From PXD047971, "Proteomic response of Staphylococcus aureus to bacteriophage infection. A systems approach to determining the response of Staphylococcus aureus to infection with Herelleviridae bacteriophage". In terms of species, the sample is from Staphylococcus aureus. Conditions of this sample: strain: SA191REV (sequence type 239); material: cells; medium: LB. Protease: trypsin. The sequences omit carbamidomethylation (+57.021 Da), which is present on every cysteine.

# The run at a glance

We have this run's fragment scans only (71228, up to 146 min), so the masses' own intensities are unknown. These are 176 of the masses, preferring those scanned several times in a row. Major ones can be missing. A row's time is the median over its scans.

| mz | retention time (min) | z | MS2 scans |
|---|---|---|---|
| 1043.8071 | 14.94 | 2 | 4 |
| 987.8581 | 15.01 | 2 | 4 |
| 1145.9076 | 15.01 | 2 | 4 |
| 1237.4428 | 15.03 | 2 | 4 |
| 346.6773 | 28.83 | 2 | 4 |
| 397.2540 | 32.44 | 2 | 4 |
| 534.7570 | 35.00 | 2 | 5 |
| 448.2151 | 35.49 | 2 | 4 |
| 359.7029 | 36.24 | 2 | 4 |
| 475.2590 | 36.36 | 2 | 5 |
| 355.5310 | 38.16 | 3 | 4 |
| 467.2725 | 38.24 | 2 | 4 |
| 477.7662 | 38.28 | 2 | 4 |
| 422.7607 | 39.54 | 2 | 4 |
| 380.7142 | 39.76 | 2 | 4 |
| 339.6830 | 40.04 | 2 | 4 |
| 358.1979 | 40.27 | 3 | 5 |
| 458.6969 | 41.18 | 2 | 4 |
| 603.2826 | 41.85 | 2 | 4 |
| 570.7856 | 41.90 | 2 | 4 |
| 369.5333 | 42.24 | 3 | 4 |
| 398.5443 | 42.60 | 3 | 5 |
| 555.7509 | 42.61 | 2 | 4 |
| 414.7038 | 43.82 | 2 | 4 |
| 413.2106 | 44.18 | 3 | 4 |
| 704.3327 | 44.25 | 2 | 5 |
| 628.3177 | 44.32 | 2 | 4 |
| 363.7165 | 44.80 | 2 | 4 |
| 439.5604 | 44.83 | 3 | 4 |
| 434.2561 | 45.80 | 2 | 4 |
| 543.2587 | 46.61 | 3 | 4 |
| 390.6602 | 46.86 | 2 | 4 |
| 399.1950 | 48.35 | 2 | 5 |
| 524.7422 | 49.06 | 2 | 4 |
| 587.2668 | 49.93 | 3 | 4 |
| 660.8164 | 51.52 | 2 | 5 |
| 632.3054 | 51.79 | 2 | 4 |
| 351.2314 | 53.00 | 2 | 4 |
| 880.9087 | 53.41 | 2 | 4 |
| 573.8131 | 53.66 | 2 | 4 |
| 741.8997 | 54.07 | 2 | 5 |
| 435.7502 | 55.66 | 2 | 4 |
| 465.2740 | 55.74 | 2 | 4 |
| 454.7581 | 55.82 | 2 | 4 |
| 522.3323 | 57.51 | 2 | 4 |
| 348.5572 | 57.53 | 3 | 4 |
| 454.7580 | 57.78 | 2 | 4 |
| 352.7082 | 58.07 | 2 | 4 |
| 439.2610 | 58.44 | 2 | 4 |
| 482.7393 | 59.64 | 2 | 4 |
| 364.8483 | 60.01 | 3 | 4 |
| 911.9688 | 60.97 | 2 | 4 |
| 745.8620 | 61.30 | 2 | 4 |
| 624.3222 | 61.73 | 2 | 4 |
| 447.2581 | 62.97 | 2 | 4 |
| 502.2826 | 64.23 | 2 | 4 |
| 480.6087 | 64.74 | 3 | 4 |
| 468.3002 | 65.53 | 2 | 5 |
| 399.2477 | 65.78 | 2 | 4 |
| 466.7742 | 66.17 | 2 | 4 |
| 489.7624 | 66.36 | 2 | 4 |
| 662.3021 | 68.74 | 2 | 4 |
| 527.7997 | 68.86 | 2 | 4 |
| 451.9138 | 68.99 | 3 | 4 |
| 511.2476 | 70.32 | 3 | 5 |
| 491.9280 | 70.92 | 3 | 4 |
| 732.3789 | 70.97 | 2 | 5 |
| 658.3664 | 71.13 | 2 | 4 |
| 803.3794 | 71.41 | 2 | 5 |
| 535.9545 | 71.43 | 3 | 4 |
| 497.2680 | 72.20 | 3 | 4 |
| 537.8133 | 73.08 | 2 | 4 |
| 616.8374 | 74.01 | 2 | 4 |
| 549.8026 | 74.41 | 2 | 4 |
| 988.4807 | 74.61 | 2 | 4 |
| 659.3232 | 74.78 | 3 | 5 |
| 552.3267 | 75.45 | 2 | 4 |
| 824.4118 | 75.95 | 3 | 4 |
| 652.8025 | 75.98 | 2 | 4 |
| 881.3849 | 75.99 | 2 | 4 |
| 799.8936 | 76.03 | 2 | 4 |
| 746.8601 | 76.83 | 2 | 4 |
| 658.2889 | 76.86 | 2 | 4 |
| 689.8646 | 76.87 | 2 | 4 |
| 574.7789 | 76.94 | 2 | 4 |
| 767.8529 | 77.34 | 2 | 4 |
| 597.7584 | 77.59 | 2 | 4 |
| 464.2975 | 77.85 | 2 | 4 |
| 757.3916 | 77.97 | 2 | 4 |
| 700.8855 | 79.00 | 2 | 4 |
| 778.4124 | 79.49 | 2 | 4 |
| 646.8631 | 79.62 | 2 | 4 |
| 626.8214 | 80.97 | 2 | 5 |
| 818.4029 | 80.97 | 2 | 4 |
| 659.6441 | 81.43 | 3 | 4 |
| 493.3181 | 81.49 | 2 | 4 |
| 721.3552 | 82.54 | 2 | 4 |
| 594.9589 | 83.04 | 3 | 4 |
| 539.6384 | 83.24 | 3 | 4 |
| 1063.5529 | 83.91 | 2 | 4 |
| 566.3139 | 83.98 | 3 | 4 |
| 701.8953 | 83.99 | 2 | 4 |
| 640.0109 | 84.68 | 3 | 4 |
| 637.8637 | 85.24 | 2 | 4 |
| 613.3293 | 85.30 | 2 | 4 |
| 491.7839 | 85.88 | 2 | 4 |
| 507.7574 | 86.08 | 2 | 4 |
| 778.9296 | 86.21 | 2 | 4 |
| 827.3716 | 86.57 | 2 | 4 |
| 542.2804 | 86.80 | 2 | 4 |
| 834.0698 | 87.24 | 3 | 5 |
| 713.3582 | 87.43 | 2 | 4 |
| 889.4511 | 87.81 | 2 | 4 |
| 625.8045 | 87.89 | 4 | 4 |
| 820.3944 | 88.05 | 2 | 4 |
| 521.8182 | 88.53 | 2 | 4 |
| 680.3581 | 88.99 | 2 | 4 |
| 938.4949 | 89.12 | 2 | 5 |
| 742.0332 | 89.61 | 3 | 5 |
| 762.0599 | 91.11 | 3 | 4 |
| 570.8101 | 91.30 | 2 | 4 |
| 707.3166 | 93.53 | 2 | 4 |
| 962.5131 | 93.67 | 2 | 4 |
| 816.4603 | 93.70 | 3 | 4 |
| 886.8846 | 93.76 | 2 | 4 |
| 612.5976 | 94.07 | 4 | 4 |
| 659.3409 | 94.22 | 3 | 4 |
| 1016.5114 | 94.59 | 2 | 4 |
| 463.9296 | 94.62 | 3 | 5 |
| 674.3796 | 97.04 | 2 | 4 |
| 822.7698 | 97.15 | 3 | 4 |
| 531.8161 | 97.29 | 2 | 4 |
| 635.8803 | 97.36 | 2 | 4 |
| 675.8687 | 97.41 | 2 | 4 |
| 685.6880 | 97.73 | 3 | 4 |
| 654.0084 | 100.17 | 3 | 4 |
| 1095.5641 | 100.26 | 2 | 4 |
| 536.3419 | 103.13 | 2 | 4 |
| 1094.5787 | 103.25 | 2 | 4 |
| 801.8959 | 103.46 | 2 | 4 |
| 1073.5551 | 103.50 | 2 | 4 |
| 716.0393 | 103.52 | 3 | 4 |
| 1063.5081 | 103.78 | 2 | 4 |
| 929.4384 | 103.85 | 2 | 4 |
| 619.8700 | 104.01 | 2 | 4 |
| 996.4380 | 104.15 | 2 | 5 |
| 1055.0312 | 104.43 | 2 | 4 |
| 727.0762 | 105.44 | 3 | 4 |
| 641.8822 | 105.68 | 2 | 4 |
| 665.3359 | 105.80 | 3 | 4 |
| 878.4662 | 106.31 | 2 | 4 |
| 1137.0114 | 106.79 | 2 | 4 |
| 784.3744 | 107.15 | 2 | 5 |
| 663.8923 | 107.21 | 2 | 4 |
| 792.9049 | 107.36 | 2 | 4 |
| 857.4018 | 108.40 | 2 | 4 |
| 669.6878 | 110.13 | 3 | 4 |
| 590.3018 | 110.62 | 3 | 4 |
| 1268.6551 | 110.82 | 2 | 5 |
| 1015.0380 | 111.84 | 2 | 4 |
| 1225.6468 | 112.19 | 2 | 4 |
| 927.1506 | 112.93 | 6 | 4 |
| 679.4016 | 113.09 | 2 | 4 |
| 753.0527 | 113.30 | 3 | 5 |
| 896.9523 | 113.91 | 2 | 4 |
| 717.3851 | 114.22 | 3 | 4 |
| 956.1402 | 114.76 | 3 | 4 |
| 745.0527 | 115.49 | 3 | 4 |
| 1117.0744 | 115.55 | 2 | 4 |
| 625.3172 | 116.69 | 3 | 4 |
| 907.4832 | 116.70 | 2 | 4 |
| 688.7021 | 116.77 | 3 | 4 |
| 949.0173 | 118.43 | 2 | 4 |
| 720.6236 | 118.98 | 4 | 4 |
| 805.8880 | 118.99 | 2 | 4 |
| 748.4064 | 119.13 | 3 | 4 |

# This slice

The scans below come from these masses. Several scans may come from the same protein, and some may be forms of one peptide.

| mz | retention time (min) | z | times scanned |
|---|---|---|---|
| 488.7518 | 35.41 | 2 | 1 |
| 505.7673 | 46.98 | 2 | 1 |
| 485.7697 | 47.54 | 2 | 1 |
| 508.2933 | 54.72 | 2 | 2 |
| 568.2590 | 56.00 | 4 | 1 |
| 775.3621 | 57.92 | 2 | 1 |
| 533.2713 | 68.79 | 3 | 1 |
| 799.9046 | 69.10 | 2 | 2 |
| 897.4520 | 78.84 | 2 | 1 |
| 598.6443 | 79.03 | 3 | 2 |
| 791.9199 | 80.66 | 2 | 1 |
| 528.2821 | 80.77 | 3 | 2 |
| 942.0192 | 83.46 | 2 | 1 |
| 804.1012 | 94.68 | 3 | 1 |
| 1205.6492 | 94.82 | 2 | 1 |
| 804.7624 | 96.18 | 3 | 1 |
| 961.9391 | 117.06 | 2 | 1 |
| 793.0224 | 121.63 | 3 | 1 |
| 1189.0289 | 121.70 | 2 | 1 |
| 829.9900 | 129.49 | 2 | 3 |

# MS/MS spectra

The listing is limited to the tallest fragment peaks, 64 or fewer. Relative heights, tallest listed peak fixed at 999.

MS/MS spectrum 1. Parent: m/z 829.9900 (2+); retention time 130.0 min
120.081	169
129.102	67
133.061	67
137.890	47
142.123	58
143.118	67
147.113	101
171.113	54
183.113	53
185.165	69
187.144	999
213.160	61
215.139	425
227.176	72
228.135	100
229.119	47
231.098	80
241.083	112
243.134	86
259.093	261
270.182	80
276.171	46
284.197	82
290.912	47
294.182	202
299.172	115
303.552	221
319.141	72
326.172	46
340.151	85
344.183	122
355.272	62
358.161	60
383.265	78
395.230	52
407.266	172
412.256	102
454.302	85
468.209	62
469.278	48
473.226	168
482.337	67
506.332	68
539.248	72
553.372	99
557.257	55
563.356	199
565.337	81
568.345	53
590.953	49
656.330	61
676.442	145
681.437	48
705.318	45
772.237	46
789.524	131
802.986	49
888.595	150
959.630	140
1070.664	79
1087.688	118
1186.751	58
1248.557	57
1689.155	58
Sequence: unidentified

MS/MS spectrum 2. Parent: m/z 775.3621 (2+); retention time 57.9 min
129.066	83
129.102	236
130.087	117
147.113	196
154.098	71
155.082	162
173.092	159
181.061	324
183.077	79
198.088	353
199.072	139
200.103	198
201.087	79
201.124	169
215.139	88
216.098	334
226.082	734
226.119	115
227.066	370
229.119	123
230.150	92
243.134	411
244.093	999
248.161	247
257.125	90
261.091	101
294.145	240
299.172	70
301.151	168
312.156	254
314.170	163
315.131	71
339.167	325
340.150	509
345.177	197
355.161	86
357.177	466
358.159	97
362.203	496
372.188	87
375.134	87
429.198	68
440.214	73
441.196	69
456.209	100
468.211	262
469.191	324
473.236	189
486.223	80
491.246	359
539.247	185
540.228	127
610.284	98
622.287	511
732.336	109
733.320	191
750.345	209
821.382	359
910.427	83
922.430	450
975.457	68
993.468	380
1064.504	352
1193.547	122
Sequence: QDLEAATAQMENTK
Confidence: 0.99
Source protein: PTS system mannitol-specific EIICB component (mtlA, Q99SA3)
Peak identities: b2 = 244.093, b2-H2O = 226.082, y5 = 622.287, b3-NH3 = 340.150, y3 = 362.203, b3 = 357.177, y8 = 922.430, int(LE) = 243.134, y9 = 993.468, b2-NH3 = 227.066, y7 = 821.382, y4 = 491.246, y10 = 1064.504, a2 = 216.098, b3-H2O = 339.167, b4-NH3 = 469.191, b4-H2O = 468.211, y2 = 248.161, y1-H2O = 129.102, y6 = 750.345, int(AQ) = 200.103, y3-NH3 = 345.177, y1 = 147.113, y6-NH3 = 733.320, y4-H2O = 473.236, b5-H2O = 539.247, int(DL-CO) = 201.124, int(TAQ) = 301.151, int(LEA) = 314.170, int(AT-H2O) = 155.082, int(AT) = 173.092, b5-NH3 = 540.228, int(DL) = 229.119, y11 = 1193.547, y1-NH3 = 130.087, y6-H2O = 732.336, int(ME) = 261.091, b6-H2O = 610.284, int(DLE) = 358.159, y2-H2O = 230.150, int(LE-CO) = 215.139, int(MEN) = 375.134, int(ATAQ) = 372.188, b9-H2O = 910.427, b4 = 486.223, int(EA) = 201.087, int(EA-H2O) = 183.077, y9-H2O = 975.457, int(DLEA) = 429.198

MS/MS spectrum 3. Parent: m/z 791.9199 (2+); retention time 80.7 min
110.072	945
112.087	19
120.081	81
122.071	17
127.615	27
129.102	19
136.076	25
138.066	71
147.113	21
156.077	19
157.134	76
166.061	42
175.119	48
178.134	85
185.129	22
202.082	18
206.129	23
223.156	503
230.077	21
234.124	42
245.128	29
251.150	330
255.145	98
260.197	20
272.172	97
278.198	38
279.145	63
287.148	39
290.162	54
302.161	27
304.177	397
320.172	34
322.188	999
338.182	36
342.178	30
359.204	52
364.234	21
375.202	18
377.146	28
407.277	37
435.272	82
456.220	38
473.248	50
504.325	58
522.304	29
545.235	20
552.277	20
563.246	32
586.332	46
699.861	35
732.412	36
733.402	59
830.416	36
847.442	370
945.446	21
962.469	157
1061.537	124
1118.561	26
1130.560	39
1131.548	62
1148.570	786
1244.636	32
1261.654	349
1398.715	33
Sequence: AIHISVDNFLNSPR
Confidence: 0.99
Source protein: PTS system mannitol-specific EIICB component (mtlA, Q99SA3)
Peak identities: b3 = 322.188, imm(H) = 110.072, y10 = 1148.570, int(IH-CO) = 223.156, b3-H2O = 304.177, y7 = 847.442, y11 = 1261.654, int(IH) = 251.150, y8 = 962.469, y9 = 1061.537, y2-NH3 = 255.145, y2 = 272.172, b4 = 435.272, imm(F) = 120.081, a2 = 157.134, y10-NH3 = 1131.548, y6 = 733.402, y3 = 359.204, y4 = 473.248, y1 = 175.119, y5 = 586.332, y10-H2O = 1130.560, y4-NH3 = 456.220, a4 = 407.277, int(HIS) = 338.182, y7-NH3 = 830.416, y12^2 = 699.861, int(HIS-H2O) = 320.172, y12 = 1398.715, y11-NH3 = 1244.636, y3-NH3 = 342.178, b5 = 522.304, int(DNF) = 377.146, b2 = 185.129, y8-NH3 = 945.446, int(DN) = 230.077, int(IHI) = 364.234, imm(R-NH3) = 112.087, int(NS) = 202.082, int(NFL) = 375.202

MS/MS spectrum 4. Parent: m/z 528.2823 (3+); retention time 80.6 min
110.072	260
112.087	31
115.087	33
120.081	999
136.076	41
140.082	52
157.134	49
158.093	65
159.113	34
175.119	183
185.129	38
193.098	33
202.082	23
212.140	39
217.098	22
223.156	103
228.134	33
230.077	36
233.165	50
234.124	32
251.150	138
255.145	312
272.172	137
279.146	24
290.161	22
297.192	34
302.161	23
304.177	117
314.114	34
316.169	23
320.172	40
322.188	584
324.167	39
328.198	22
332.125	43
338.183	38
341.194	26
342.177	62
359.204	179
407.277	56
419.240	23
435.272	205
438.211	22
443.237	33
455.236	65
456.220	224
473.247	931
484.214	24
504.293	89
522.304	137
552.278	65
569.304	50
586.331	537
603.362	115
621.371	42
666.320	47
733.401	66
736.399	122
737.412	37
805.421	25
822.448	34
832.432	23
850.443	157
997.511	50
Same neutral mass as scan 3, in a different charge state and at about the same time. Shared peaks include that scan's b4, b5, y1, y2, y3, y4, y5 and y6.
Sequence: AIHISVDNFLNSPR
Confidence: 0.99
Source protein: PTS system mannitol-specific EIICB component (mtlA, Q99SA3)
Peak identities: imm(F) = 120.081, y4 = 473.247, b3 = 322.188, y5 = 586.331, y2-NH3 = 255.145, imm(H) = 110.072, y4-NH3 = 456.220, b4 = 435.272, y1 = 175.119, y3 = 359.204, b8 = 850.443, int(IH) = 251.150, b5 = 522.304, y2 = 272.172, b7 = 736.399, b3-H2O = 304.177, b6-H2O = 603.362, int(IH-CO) = 223.156, b5-H2O = 504.293, y6 = 733.401, y4-H2O = 455.236, y1-NH3 = 158.093, y3-NH3 = 342.177, a4 = 407.277, b9 = 997.511, y5-NH3 = 569.304, a2 = 157.134, b6 = 621.371, int(HIS-H2O) = 320.172, b2 = 185.129, int(HIS) = 338.183, int(DN) = 230.077, a8 = 822.448, int(LN) = 228.134, imm(R-NH3) = 112.087, y3-H2O = 341.194, int(NS) = 202.082, b8-H2O = 832.432

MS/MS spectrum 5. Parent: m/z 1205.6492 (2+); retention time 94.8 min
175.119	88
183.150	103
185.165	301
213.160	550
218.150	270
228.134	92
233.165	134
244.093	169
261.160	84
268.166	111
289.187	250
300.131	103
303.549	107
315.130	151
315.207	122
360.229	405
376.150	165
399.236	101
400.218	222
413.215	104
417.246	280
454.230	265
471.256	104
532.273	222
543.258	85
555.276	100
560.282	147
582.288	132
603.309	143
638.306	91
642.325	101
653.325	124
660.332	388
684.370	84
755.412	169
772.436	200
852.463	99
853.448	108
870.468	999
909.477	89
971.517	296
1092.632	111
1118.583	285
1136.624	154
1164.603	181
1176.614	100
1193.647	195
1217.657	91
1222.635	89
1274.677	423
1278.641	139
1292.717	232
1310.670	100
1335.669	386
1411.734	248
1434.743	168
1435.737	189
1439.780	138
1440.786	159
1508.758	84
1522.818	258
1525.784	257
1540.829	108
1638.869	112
Sequence: IVFLNNAINHGVFTPLGADQAAK
Confidence: 0.99
Source protein: PTS system mannitol-specific EIICB component (mtlA, Q99SA3)
Peak identities: y9 = 870.468, b2 = 213.160, y13 = 1274.677, b3 = 360.229, y7 = 660.332, a2 = 185.165, y10 = 971.517, y11 = 1118.583, y4 = 417.246, y2 = 218.150, int(PLGAD) = 454.230, b14-H2O = 1522.818, y15 = 1525.784, y3 = 289.187, y14 = 1411.734, b12 = 1292.717, y5 = 532.273, y4-NH3 = 400.218, b7 = 772.436, b11 = 1193.647, int(DQ) = 244.093, b7-NH3 = 755.412, b13 isotope = 1440.786, b10 = 1136.624, int(ADQ) = 315.130, y6 = 603.309, b13 = 1439.780, int(FL-CO) = 233.165, int(PLGADQ) = 582.288, y16 = 1638.869, int(PLG) = 268.166, y9-NH3 = 853.448, b14 = 1540.829, int(LNNA) = 413.215, int(NNA) = 300.131, y4-H2O = 399.236, y7-H2O = 642.325, b11-NH3 = 1176.614, y9-H2O = 852.463, int(LN) = 228.134, y12 = 1217.657, y15-NH3 = 1508.758, int(FL) = 261.160, b6-NH3 = 684.370

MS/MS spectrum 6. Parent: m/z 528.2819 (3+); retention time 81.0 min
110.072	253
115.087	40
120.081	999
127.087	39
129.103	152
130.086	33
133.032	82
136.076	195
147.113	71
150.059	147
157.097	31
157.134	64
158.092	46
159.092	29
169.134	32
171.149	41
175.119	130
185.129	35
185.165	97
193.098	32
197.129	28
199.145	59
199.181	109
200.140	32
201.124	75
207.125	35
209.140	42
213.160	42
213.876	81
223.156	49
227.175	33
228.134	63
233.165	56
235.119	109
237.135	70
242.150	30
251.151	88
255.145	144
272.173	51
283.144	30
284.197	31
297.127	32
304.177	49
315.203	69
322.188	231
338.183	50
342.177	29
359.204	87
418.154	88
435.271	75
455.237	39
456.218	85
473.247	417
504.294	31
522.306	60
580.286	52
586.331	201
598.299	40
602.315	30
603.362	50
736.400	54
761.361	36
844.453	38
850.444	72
The same precursor as scan 4 and at about the same time. Recurring here: scan 4's b5, b7, b8, y1, y2, y3, y4 and y5.
Sequence: AIHISVDNFLNSPR
Confidence: 0.99
Source protein: PTS system mannitol-specific EIICB component (mtlA, Q99SA3)
Peak identities: imm(F) = 120.081, y4 = 473.247, imm(H) = 110.072, b3 = 322.188, y5 = 586.331, y2-NH3 = 255.145, y1 = 175.119, int(IH) = 251.151, y3 = 359.204, y4-NH3 = 456.218, int(IS) = 201.124, b4 = 435.271, b8 = 850.444, a2 = 157.134, int(LN) = 228.134, b5 = 522.306, b7 = 736.400, y2 = 272.173, int(HIS) = 338.183, b6-H2O = 603.362, b3-H2O = 304.177, int(IH-CO) = 223.156, y1-NH3 = 158.092, y4-H2O = 455.237, b2 = 185.129, int(LN-CO) = 200.140, b5-H2O = 504.294, y3-NH3 = 342.177

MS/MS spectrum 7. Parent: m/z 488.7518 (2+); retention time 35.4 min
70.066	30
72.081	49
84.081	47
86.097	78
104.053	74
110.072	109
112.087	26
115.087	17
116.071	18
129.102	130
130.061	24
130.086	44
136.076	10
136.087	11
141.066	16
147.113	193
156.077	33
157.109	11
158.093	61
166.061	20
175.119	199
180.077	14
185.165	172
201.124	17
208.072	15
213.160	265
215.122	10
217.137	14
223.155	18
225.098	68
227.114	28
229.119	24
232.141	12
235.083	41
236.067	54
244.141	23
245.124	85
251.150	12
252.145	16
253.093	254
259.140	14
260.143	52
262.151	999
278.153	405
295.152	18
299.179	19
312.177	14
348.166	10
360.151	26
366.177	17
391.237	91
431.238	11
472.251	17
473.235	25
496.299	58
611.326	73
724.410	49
Sequence: DHIDAIHR
Confidence: 0.99
Source protein: Gluconeogenesis factor (G0X15_04450, A0A6G4J8E5)
Peak identities: b2 = 253.093, y1 = 175.119, imm(H) = 110.072, imm(L/I) = 86.097, y5 = 611.326, a2 = 225.098, y1-NH3 = 158.093, y4 = 496.299, y6 = 724.410, b2-H2O = 235.083, imm(R-NH3) = 112.087, y2-NH3 = 295.152, b3 = 366.177, y2 = 312.177, y1-H2O = 157.109, y7^2 = 431.238, b3-H2O = 348.166

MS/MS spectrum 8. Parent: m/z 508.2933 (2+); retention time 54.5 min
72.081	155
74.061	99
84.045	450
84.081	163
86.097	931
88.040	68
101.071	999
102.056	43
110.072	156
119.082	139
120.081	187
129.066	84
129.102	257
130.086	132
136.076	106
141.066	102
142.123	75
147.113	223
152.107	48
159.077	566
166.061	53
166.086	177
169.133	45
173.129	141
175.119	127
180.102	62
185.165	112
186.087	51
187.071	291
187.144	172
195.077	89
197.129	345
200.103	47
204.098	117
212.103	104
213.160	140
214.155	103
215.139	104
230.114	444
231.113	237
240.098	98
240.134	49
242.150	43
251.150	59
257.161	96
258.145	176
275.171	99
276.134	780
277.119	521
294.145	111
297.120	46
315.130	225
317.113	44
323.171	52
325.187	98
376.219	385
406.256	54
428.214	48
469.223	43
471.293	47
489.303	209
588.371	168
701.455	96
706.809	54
Sequence: DAQLVITQK
Confidence: 0.99
Source protein: PTS system mannitol-specific EIICB component (mtlA, Q99SA3)
Peak identities: imm(Q) = 101.071, imm(L/I) = 86.097, a2 = 159.077, imm(Q-NH3) = 84.045, y3 = 376.219, b2 = 187.071, y1-H2O = 129.102, b3 = 315.130, y1 = 147.113, y4 = 489.303, y2-NH3 = 258.145, y5 = 588.371, imm(K-NH3) = 84.081, imm(V) = 72.081, y1-NH3 = 130.086, y2 = 275.171, imm(T) = 74.061, y2-H2O = 257.161, y6 = 701.455, a1 = 88.040, y7-H2O^2 = 406.256, b4 = 428.214, y4-H2O = 471.293, b3-H2O = 297.120

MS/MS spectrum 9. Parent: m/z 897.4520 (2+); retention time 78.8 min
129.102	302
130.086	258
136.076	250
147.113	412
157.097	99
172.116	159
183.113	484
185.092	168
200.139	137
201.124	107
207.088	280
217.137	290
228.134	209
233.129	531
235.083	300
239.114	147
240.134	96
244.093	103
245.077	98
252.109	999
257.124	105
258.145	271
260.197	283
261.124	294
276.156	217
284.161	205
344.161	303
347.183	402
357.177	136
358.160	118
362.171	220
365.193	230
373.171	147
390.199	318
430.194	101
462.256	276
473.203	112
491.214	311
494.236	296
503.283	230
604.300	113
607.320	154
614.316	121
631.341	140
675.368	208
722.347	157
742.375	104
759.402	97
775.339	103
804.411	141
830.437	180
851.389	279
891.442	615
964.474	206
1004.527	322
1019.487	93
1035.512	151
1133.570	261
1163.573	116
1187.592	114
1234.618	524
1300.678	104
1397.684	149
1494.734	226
Sequence: HNLEIDELAQQLNEK
Confidence: 0.99
Source protein: Helix-turn-helix domain-containing protein (ACR79_09095, W8UTF4)
Peak identities: b2 = 252.109, y1 = 147.113, b3-H2O = 347.183, y3 = 390.199, y1-H2O = 129.102, b2-NH3 = 235.083, b4 = 494.236, b7 = 851.389, y2-H2O = 258.145, y1-NH3 = 130.086, b3 = 365.193, y4 = 503.283, y2 = 276.156, int(NL) = 228.134, b8 = 964.474, y7 = 830.437, b6 = 722.347, b5 = 607.320, b9 = 1035.512, y3-NH3 = 373.171, y5 = 631.341, int(NL-CO) = 200.139, int(NLE) = 357.177, y5-NH3 = 614.316, int(EID) = 358.160, b10 = 1163.573, y10 = 1187.592, int(QQ) = 257.124, y6-NH3 = 742.375, y11 = 1300.678, int(NE) = 244.093, int(DE) = 245.077, y6 = 759.402

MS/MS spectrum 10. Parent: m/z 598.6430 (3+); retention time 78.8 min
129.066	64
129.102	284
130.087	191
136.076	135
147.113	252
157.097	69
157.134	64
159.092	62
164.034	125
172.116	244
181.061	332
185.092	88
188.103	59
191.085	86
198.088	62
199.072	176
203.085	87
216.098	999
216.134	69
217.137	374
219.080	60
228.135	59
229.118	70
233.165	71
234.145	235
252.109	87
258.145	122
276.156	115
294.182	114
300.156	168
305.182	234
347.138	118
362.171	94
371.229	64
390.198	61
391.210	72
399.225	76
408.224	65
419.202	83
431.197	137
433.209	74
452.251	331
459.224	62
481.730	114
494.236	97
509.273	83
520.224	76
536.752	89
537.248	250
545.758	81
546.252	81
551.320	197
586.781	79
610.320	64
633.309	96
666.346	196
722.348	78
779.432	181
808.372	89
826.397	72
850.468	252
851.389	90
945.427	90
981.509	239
Same neutral mass as scan 9, at another charge and at about the same time. Recurring here: that scan's b2, b4, b6, b7, y1, y2 and y3.
Sequence: HNLEIDELAQQLNEK
Confidence: 0.90
Source protein: Helix-turn-helix domain-containing protein (ACR79_09095, W8UTF4)
Peak identities: y1-H2O = 129.102, y1 = 147.113, y1-NH3 = 130.087, y2-H2O = 258.145, y2 = 276.156, b4 = 494.236, b7 = 851.389, b2 = 252.109, b6 = 722.348, y3 = 390.198
Looks chimeric with: SQMALDVFASK [z=2] - b2 = 216.098, y2 = 234.145, y3 = 305.182, b3 = 347.138, y4 = 452.251, y5 = 551.320, y6 = 666.346, y7 = 779.432, y8 = 850.468, y9 = 981.509

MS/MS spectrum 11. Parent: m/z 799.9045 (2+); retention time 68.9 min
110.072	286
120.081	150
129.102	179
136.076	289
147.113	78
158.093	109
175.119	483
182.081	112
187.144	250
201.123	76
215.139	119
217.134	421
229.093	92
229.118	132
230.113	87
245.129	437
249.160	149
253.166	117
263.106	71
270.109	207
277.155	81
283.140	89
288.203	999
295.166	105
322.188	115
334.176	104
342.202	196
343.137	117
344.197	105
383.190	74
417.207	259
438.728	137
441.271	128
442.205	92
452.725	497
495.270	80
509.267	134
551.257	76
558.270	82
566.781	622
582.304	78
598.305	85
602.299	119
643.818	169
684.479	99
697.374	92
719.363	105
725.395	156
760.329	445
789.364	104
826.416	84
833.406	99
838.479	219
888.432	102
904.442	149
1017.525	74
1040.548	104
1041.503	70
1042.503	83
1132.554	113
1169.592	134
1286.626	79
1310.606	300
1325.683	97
Sequence: IRDEMDIPAPGDIR with an M+1 precursor
Confidence: 0.85
Source protein: Gluconeogenesis factor (G0X15_04450, A0A6G4J8E5)
Peak identities: y2 = 288.203, y1 = 175.119, b6 = 760.329, b12 = 1310.606, y8 = 838.479, int(PGD) = 270.109, y7 = 725.395, b2-NH3 = 253.166, y1-NH3 = 158.093, b9 isotope = 1042.503, int(PGDI) = 383.190, b9 = 1041.503

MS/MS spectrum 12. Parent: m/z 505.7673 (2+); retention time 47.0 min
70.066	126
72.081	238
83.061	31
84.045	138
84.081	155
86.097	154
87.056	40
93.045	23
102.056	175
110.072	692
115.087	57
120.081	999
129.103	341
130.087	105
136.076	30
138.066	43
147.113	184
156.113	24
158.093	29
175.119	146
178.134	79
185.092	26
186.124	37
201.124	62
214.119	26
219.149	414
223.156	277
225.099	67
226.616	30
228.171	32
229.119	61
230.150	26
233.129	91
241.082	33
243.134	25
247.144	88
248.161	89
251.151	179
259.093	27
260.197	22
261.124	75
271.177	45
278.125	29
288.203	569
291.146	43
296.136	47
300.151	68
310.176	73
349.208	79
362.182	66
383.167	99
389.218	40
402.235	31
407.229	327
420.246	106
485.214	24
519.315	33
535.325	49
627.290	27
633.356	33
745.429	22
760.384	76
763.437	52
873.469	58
Sequence: HLEEVDIR
Confidence: 0.99
Source protein: Helix-turn-helix domain-containing protein (ACR79_09095, W8UTF4)
Peak identities: imm(H) = 110.072, y2 = 288.203, a2 = 223.156, imm(V) = 72.081, b2 = 251.151, imm(E) = 102.056, imm(L/I) = 86.097, y1 = 175.119, imm(E-H2O) = 84.045, y6 = 760.384, b3-H2O = 362.182, y7 = 873.469, y2-NH3 = 271.177, y1-NH3 = 158.093

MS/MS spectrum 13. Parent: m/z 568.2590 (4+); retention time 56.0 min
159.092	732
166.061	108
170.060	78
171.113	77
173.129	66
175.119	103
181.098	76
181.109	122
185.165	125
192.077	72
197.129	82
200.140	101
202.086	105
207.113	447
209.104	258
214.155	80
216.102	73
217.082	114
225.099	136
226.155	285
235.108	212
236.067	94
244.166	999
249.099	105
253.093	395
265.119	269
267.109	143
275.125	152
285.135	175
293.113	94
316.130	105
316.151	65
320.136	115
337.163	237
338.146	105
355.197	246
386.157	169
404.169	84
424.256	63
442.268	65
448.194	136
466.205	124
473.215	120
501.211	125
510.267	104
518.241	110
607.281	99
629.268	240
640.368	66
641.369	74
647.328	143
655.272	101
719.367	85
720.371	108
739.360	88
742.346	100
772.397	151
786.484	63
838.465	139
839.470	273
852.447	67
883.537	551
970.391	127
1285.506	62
Sequence: YEAHQIWEWENHHHEPK
Confidence: 0.99
Source protein: Helix-turn-helix domain-containing protein (ACR79_09095, W8UTF4)
Peak identities: y2 = 244.166, imm(W) = 159.092, y2-H2O = 226.155, a2 = 265.119, y3-H2O = 355.197, b5 = 629.268, int(AHQ) = 337.163, int(HHE-H2O) = 386.157, y5 = 647.328, b4 = 501.211, int(EAHQ) = 466.205, a4 = 473.215, int(EAH-H2O) = 320.136, int(EAH) = 338.146, y4 = 510.267, b6 = 742.346, y9^2 = 607.281, b2 = 293.113, int(HHE) = 404.169

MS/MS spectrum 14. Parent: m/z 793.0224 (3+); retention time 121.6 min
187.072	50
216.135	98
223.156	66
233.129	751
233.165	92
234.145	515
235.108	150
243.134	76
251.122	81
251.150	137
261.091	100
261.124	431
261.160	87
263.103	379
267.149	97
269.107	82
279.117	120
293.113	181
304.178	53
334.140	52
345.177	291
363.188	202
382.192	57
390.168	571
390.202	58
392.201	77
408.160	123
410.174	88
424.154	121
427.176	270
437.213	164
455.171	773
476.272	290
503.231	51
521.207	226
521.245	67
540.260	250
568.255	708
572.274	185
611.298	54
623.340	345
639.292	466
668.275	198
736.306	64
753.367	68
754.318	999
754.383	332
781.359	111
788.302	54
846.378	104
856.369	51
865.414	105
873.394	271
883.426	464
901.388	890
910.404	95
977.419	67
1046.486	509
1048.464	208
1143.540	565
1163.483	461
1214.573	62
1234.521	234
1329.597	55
Sequence: DAMHLADFFDAPYEMFLESK
Confidence: 0.99
Source protein: Helix-turn-helix domain-containing protein (ACR79_09095, W8UTF4)
Peak identities: b7 = 754.318, b8 = 901.388, b4 = 455.171, int(PY-CO) = 233.129, b5 = 568.255, int(PYE) = 390.168, y9 = 1143.540, y2 = 234.145, y8 = 1046.486, b6 = 639.292, y7 = 883.426, b10 = 1163.483, int(PY) = 261.124, int(DF) = 263.103, y5 = 623.340, y6 = 754.383, y3-H2O = 345.177, y4 = 476.272, a8 = 873.394, a4 = 427.176, a5 = 540.260, b11 = 1234.521, int(PYEM) = 521.207, b9 = 1048.464, y3 = 363.188, int(PYEMF) = 668.275, y9^2 = 572.274, int(YE) = 293.113, int(HLAD) = 437.213, int(DF-CO) = 235.108, int(HL) = 251.150, int(EMF) = 408.160, int(YEM) = 424.154, int(MF) = 279.117, int(PYEMFL) = 781.359, y7-H2O = 865.414, int(EM) = 261.091, y2-H2O = 216.135, int(FL-CO) = 233.165, int(DFF) = 410.174, int(FL) = 261.160, int(MH) = 269.107, int(MF-CO) = 251.122, int(MFL) = 392.201, int(LE) = 243.134, int(EMFL) = 521.245, int(HL-CO) = 223.156, b7-H2O = 736.306, y10 = 1214.573, int(FLE) = 390.202, int(MHL) = 382.192, y11 = 1329.597, a6 = 611.298, int(ADF) = 334.140, b2 = 187.072

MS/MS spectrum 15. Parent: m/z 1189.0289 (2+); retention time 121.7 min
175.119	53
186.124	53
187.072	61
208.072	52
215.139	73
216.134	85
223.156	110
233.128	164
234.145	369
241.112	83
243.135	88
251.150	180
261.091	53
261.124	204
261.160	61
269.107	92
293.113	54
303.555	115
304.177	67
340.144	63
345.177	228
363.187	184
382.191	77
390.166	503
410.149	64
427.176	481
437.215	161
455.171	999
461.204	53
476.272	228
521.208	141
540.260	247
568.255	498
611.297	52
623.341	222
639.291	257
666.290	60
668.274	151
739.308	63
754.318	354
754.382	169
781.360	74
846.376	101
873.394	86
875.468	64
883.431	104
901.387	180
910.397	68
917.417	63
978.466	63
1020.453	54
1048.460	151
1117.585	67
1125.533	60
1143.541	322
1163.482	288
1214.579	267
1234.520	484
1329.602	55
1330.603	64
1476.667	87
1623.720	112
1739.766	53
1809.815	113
Same neutral mass as scan 14, in a different charge state and at about the same time. Shared peaks include that scan's y3, y4, y5, y6, y7, y9, y10 and y11.
Sequence: DAMHLADFFDAPYEMFLESK
Confidence: 0.99
Source protein: Helix-turn-helix domain-containing protein (ACR79_09095, W8UTF4)
Peak identities: b4 = 455.171, int(PYE) = 390.166, b5 = 568.255, b11 = 1234.520, a4 = 427.176, y2 = 234.145, b7 = 754.318, y9 = 1143.541, b10 = 1163.482, y10 = 1214.579, b6 = 639.291, a5 = 540.260, y4 = 476.272, y3-H2O = 345.177, y5 = 623.341, int(PY) = 261.124, y3 = 363.187, int(HL) = 251.150, b8 = 901.387, y6 = 754.382, int(PY-CO) = 233.128, int(HLAD) = 437.215, b9 = 1048.460, int(PYEMF) = 668.274, int(PYEM) = 521.208, y15 = 1809.815, int(HL-CO) = 223.156, y7 = 883.431, int(MH) = 269.107, int(LE) = 243.135, y12 = 1476.667, a8 = 873.394, y2-H2O = 216.134, int(MH-CO) = 241.112, int(MHL) = 382.191, int(PYEMFL) = 781.360, int(LE-CO) = 215.139, y11 isotope = 1330.603, int(AMH) = 340.144, int(FL) = 261.160, b2 = 187.072, b12^2 = 666.290, y9-H2O = 1125.533, y11 = 1329.602, int(YE) = 293.113, int(EM) = 261.091, int(APYE) = 461.204, a6 = 611.297

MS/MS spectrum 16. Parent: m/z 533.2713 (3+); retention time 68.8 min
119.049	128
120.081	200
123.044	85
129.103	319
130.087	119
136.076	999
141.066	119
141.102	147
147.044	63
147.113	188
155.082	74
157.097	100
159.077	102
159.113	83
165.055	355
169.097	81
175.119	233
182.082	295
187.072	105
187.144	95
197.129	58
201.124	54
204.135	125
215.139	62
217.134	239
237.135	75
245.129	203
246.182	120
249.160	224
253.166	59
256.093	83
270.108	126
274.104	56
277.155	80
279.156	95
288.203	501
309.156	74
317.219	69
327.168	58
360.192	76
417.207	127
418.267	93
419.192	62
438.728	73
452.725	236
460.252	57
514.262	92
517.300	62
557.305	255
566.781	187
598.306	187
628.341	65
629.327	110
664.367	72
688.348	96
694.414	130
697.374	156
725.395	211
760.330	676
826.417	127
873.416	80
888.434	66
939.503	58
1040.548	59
Sequence: IRDEMDIPAPGDIR
Confidence: 0.99
Source protein: Gluconeogenesis factor (G0X15_04450, A0A6G4J8E5)
Peak identities: b6 = 760.330, y2 = 288.203, y5 = 557.305, y1 = 175.119, y7 = 725.395, int(PGD) = 270.108, y5^2 = 279.156, b4 = 514.262, b7 = 873.416, y6 = 628.341, b2-NH3 = 253.166, y4 = 460.252

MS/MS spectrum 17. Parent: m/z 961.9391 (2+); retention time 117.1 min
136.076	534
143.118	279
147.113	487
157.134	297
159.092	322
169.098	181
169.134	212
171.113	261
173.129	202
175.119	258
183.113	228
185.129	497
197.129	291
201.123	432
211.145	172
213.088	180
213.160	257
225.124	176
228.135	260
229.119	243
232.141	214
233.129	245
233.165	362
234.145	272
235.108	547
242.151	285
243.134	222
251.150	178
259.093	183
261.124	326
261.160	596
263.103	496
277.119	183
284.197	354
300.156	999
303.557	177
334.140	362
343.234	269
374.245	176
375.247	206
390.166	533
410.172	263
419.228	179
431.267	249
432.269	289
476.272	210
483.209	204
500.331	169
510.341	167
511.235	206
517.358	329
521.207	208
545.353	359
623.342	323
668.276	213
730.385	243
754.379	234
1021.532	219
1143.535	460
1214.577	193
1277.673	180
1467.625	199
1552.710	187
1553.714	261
Relative to scan 15, the neutral mass is about 454.18 Da lighter. Shared peaks include that scan's y2, y4, y5, y6, y9 and y10.
Sequence: LADFFDAPYEMFLESK
Confidence: 0.90
Source protein: Helix-turn-helix domain-containing protein (ACR79_09095, W8UTF4)
Peak identities: b3 = 300.156, imm(Y) = 136.076, int(PYE) = 390.166, b2 = 185.129, y1 = 147.113, y9 = 1143.535, int(ADF) = 334.140, y5 = 623.342, a2 = 157.134, y2 = 234.145, int(DFF) = 410.172, y6 = 754.379, int(PYEMF) = 668.276, y4 = 476.272, int(PYEM) = 521.207, y10 = 1214.577

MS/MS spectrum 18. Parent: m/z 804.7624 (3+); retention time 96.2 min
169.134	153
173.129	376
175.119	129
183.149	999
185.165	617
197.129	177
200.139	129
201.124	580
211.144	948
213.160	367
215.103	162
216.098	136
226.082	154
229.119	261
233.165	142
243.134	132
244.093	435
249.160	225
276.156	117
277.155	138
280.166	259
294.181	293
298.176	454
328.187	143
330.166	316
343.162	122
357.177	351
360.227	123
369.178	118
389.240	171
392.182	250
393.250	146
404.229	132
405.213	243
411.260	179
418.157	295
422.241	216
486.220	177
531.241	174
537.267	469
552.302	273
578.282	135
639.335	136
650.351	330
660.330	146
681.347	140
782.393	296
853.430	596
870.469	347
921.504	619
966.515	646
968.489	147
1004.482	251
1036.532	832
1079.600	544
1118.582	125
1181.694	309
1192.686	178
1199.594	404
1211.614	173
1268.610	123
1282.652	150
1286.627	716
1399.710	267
Sequence: IVFLNNAIN[+0.9840]HGVFTPLGADQAAK with an M+1 precursor
Confidence: 0.20
Alternatives: IVFLNN[+0.9840]AINHGVFTPLGADQAAK with an M+1 precursor [0.20]; IVFLN[+0.9840]NAINHGVFTPLGADQAAK with an M+1 precursor [0.20]
Source protein: PTS system mannitol-specific EIICB component (mtlA, Q99SA3), if the peptide is right
Peak identities, taking the likeliest candidate: a2 = 185.165, y2-NH3 = 201.124, b2 = 213.160, y9 = 870.469, y7 = 660.330, y2-H2O = 200.139, y11 = 1118.582, b3 = 360.227

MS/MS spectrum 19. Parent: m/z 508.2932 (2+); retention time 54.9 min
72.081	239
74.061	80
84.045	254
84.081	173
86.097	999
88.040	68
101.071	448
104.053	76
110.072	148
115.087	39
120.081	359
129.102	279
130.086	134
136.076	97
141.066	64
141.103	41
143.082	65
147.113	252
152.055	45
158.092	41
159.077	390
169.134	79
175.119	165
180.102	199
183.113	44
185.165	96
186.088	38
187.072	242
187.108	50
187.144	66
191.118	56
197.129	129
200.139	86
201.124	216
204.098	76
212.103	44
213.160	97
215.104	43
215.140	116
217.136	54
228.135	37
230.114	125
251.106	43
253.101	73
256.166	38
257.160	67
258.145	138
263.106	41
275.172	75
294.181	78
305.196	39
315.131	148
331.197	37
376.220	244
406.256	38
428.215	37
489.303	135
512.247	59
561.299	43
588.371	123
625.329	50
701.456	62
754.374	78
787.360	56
Same precursor as scan 8 and at about the same time. The peaks in common include scan 8's b3, b4, y1, y2, y3, y4, y5 and y6.
Sequence: DAQLVITQK
Confidence: 0.99
Source protein: PTS system mannitol-specific EIICB component (mtlA, Q99SA3)
Peak identities: imm(L/I) = 86.097, imm(Q) = 101.071, a2 = 159.077, y1-H2O = 129.102, imm(Q-NH3) = 84.045, y1 = 147.113, y3 = 376.220, b2 = 187.072, imm(V) = 72.081, imm(K-NH3) = 84.081, b3 = 315.131, y2-NH3 = 258.145, y4 = 489.303, y1-NH3 = 130.086, int(IT-H2O) = 197.129, int(TQ) = 230.114, y5 = 588.371, int(IT) = 215.140, int(LV) = 213.160, int(LV-CO) = 185.165, imm(T) = 74.061, y2 = 275.172, a1 = 88.040, y2-H2O = 257.160, int(IT-CO) = 187.144, y6 = 701.456, int(TQ-H2O) = 212.103, y7-H2O^2 = 406.256, b4 = 428.215

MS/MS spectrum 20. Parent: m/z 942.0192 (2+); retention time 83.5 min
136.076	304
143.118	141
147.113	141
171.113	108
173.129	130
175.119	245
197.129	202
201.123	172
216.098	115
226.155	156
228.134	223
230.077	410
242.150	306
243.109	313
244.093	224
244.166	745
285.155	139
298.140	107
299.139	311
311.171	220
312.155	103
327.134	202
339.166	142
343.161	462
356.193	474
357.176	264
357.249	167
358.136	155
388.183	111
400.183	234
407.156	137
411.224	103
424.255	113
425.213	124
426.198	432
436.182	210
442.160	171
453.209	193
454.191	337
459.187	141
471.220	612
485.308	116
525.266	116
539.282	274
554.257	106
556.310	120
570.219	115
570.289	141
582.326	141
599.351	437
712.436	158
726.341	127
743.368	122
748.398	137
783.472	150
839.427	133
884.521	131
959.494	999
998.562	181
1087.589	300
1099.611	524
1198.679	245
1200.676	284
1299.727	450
Sequence: AGINDITVTNTAINQLPK
Confidence: 0.99
Source protein: PTS system mannitol-specific EIICB component (mtlA, Q99SA3)
Peak identities: y2 = 244.166, b5 = 471.220, y10 = 1099.611, b4 = 356.193, int(IND) = 343.161, y12 = 1299.727, y5 = 599.351, b5-NH3 = 454.191, b3 = 242.150, y11 = 1198.679, int(GIND) = 400.183, b5-H2O = 453.209, y9 = 998.562, y3 = 357.249, y6 = 712.436, y2-H2O = 226.155, y7 = 783.472, b4-NH3 = 339.166, y1 = 147.113, y5-NH3 = 582.326, int(GIN) = 285.155, y8 = 884.521, y4 = 485.308, int(TNTA) = 388.183

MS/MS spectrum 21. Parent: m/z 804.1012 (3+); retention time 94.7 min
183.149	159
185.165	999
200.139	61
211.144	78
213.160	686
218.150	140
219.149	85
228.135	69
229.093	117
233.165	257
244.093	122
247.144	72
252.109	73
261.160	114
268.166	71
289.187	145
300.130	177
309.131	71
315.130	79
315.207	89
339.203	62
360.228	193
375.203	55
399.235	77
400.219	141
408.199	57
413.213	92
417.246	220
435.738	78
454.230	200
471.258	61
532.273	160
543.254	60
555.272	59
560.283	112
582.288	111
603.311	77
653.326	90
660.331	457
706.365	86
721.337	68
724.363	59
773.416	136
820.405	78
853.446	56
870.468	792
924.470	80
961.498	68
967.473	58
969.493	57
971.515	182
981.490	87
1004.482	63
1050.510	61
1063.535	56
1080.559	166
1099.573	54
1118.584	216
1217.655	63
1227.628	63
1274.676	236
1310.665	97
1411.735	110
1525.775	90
The same neutral mass as scan 5, at another charge and at about the same time. Shared peaks include that scan's y7, y9, y10, y11, y12, y13, y14 and y15.
Sequence: IVFLNNAINHGVFTPLGADQAAK
Confidence: 0.99
Source protein: PTS system mannitol-specific EIICB component (mtlA, Q99SA3)
Peak identities: a2 = 185.165, y9 = 870.468, b2 = 213.160, y7 = 660.331, int(FL-CO) = 233.165, y13 = 1274.676, y4 = 417.246, y11 = 1118.584, int(PLGAD) = 454.230, b3 = 360.228, y10 = 971.515, int(NNA) = 300.130, y5 = 532.273, int(PL-CO) = 183.149, y3 = 289.187, y4-NH3 = 400.219, y2 = 218.150, y8 = 773.416, int(DQ) = 244.093, int(NN) = 229.093, int(FL) = 261.160, int(PLGADQ) = 582.288, y14 = 1411.735, int(LNNA) = 413.213, y15 = 1525.775, y14^2 = 706.365, int(VF-CO) = 219.149, int(ADQ) = 315.130, int(PL) = 211.144, y9^2 = 435.738, y6 = 603.311, y4-H2O = 399.235, int(NH) = 252.109, int(VF) = 247.144, int(NHG) = 309.131, int(PLG) = 268.166, int(LN) = 228.135, y12 = 1217.655, int(PLGA) = 339.203, y2-H2O = 200.139, y19^2 = 969.493, int(NHGV) = 408.199, y9-NH3 = 853.446, int(FLN) = 375.203, y21^2 = 1099.573

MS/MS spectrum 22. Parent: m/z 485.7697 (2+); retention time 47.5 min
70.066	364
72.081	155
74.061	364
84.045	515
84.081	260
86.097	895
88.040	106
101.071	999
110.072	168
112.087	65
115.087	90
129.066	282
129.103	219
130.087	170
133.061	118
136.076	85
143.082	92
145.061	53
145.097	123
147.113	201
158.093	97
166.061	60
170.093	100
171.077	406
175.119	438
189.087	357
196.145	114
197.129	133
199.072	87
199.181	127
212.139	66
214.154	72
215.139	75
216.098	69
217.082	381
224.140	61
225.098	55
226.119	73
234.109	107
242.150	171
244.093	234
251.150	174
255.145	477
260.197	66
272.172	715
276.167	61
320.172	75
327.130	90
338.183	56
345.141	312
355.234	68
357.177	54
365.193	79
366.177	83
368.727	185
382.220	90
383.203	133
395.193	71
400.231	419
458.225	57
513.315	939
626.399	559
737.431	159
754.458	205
Sequence: TDQLIQPR
Confidence: 0.99
Source protein: PTS system mannitol-specific EIICB component (mtlA, Q99SA3)
Peak identities: imm(Q) = 101.071, y4 = 513.315, imm(L/I) = 86.097, y2 = 272.172, y5 = 626.399, imm(Q-NH3) = 84.045, y2-NH3 = 255.145, y1 = 175.119, y3 = 400.231, b2 = 217.082, a1 = 74.061, imm(P) = 70.066, a2 = 189.087, b3 = 345.141, int(DQ) = 244.093, y6 = 754.458, int(QL) = 242.150, y6-NH3 = 737.431, y3-NH3 = 383.203, imm(D) = 88.040, y1-NH3 = 158.093, b3-H2O = 327.130, y3-H2O = 382.220, b2-H2O = 199.072, int(QP) = 226.119, int(QL-CO) = 214.154, int(DQ-CO) = 216.098, int(QLI) = 355.234, imm(R-NH3) = 112.087, b4 = 458.225, int(DQL) = 357.177

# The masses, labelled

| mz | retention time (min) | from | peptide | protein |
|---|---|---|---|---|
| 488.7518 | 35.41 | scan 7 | DHIDAIHR | Gluconeogenesis factor (A0A6G4J8E5) |
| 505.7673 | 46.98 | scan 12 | HLEEVDIR | Helix-turn-helix domain-containing protein (W8UTF4) |
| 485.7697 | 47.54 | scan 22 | TDQLIQPR | mtlA |
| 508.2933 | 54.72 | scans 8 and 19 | DAQLVITQK | mtlA |
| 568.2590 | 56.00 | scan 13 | YEAHQIWEWENHHHEPK | Helix-turn-helix domain-containing protein (W8UTF4) |
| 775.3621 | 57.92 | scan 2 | QDLEAATAQMENTK | mtlA |
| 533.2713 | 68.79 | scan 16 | IRDEMDIPAPGDIR | Gluconeogenesis factor (A0A6G4J8E5) |
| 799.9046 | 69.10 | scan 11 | IRDEMDIPAPGDIR with an M+1 precursor | Gluconeogenesis factor (A0A6G4J8E5) |
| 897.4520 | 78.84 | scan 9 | HNLEIDELAQQLNEK | Helix-turn-helix domain-containing protein (W8UTF4) |
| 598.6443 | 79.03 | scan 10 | HNLEIDELAQQLNEK | Helix-turn-helix domain-containing protein (W8UTF4) |
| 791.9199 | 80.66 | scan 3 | AIHISVDNFLNSPR | mtlA |
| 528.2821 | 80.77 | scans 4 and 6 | AIHISVDNFLNSPR | mtlA |
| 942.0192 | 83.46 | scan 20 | AGINDITVTNTAINQLPK | mtlA |
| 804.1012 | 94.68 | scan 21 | IVFLNNAINHGVFTPLGADQAAK | mtlA |
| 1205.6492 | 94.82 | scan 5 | IVFLNNAINHGVFTPLGADQAAK | mtlA |
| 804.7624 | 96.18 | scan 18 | IVFLNNAIN[+0.9840]HGVFTPLGADQAAK with an M+1 precursor (only a guess) | mtlA, if the peptide is right |
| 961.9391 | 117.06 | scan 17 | LADFFDAPYEMFLESK | Helix-turn-helix domain-containing protein (W8UTF4) |
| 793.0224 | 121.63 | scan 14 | DAMHLADFFDAPYEMFLESK | Helix-turn-helix domain-containing protein (W8UTF4) |
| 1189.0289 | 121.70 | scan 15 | DAMHLADFFDAPYEMFLESK | Helix-turn-helix domain-containing protein (W8UTF4) |
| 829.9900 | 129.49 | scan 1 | unassigned | - |

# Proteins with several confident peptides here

- Scans 2, 3, 4, 5, 6, 8, 19, 20, 21 and 22: 6 peptides of PTS system mannitol-specific EIICB component (mtlA, Q99SA3). These scans cover residues 120-127, 192-214, 348-361, 446-472 and 485-498 of its 512 residues. Scan 18 may belong here too.
- Scans 7, 11 and 16: 2 peptides of Gluconeogenesis factor (G0X15_04450, A0A6G4J8E5). These scans cover residues 45-58 and 231-238 of its 331 residues.
- Scans 9, 10, 12, 13, 14, 15 and 17: 5 peptides of Helix-turn-helix domain-containing protein (ACR79_09095, W8UTF4). These scans cover residues 13-27, 32-48, 51-70 and 77-84 of its 87 residues.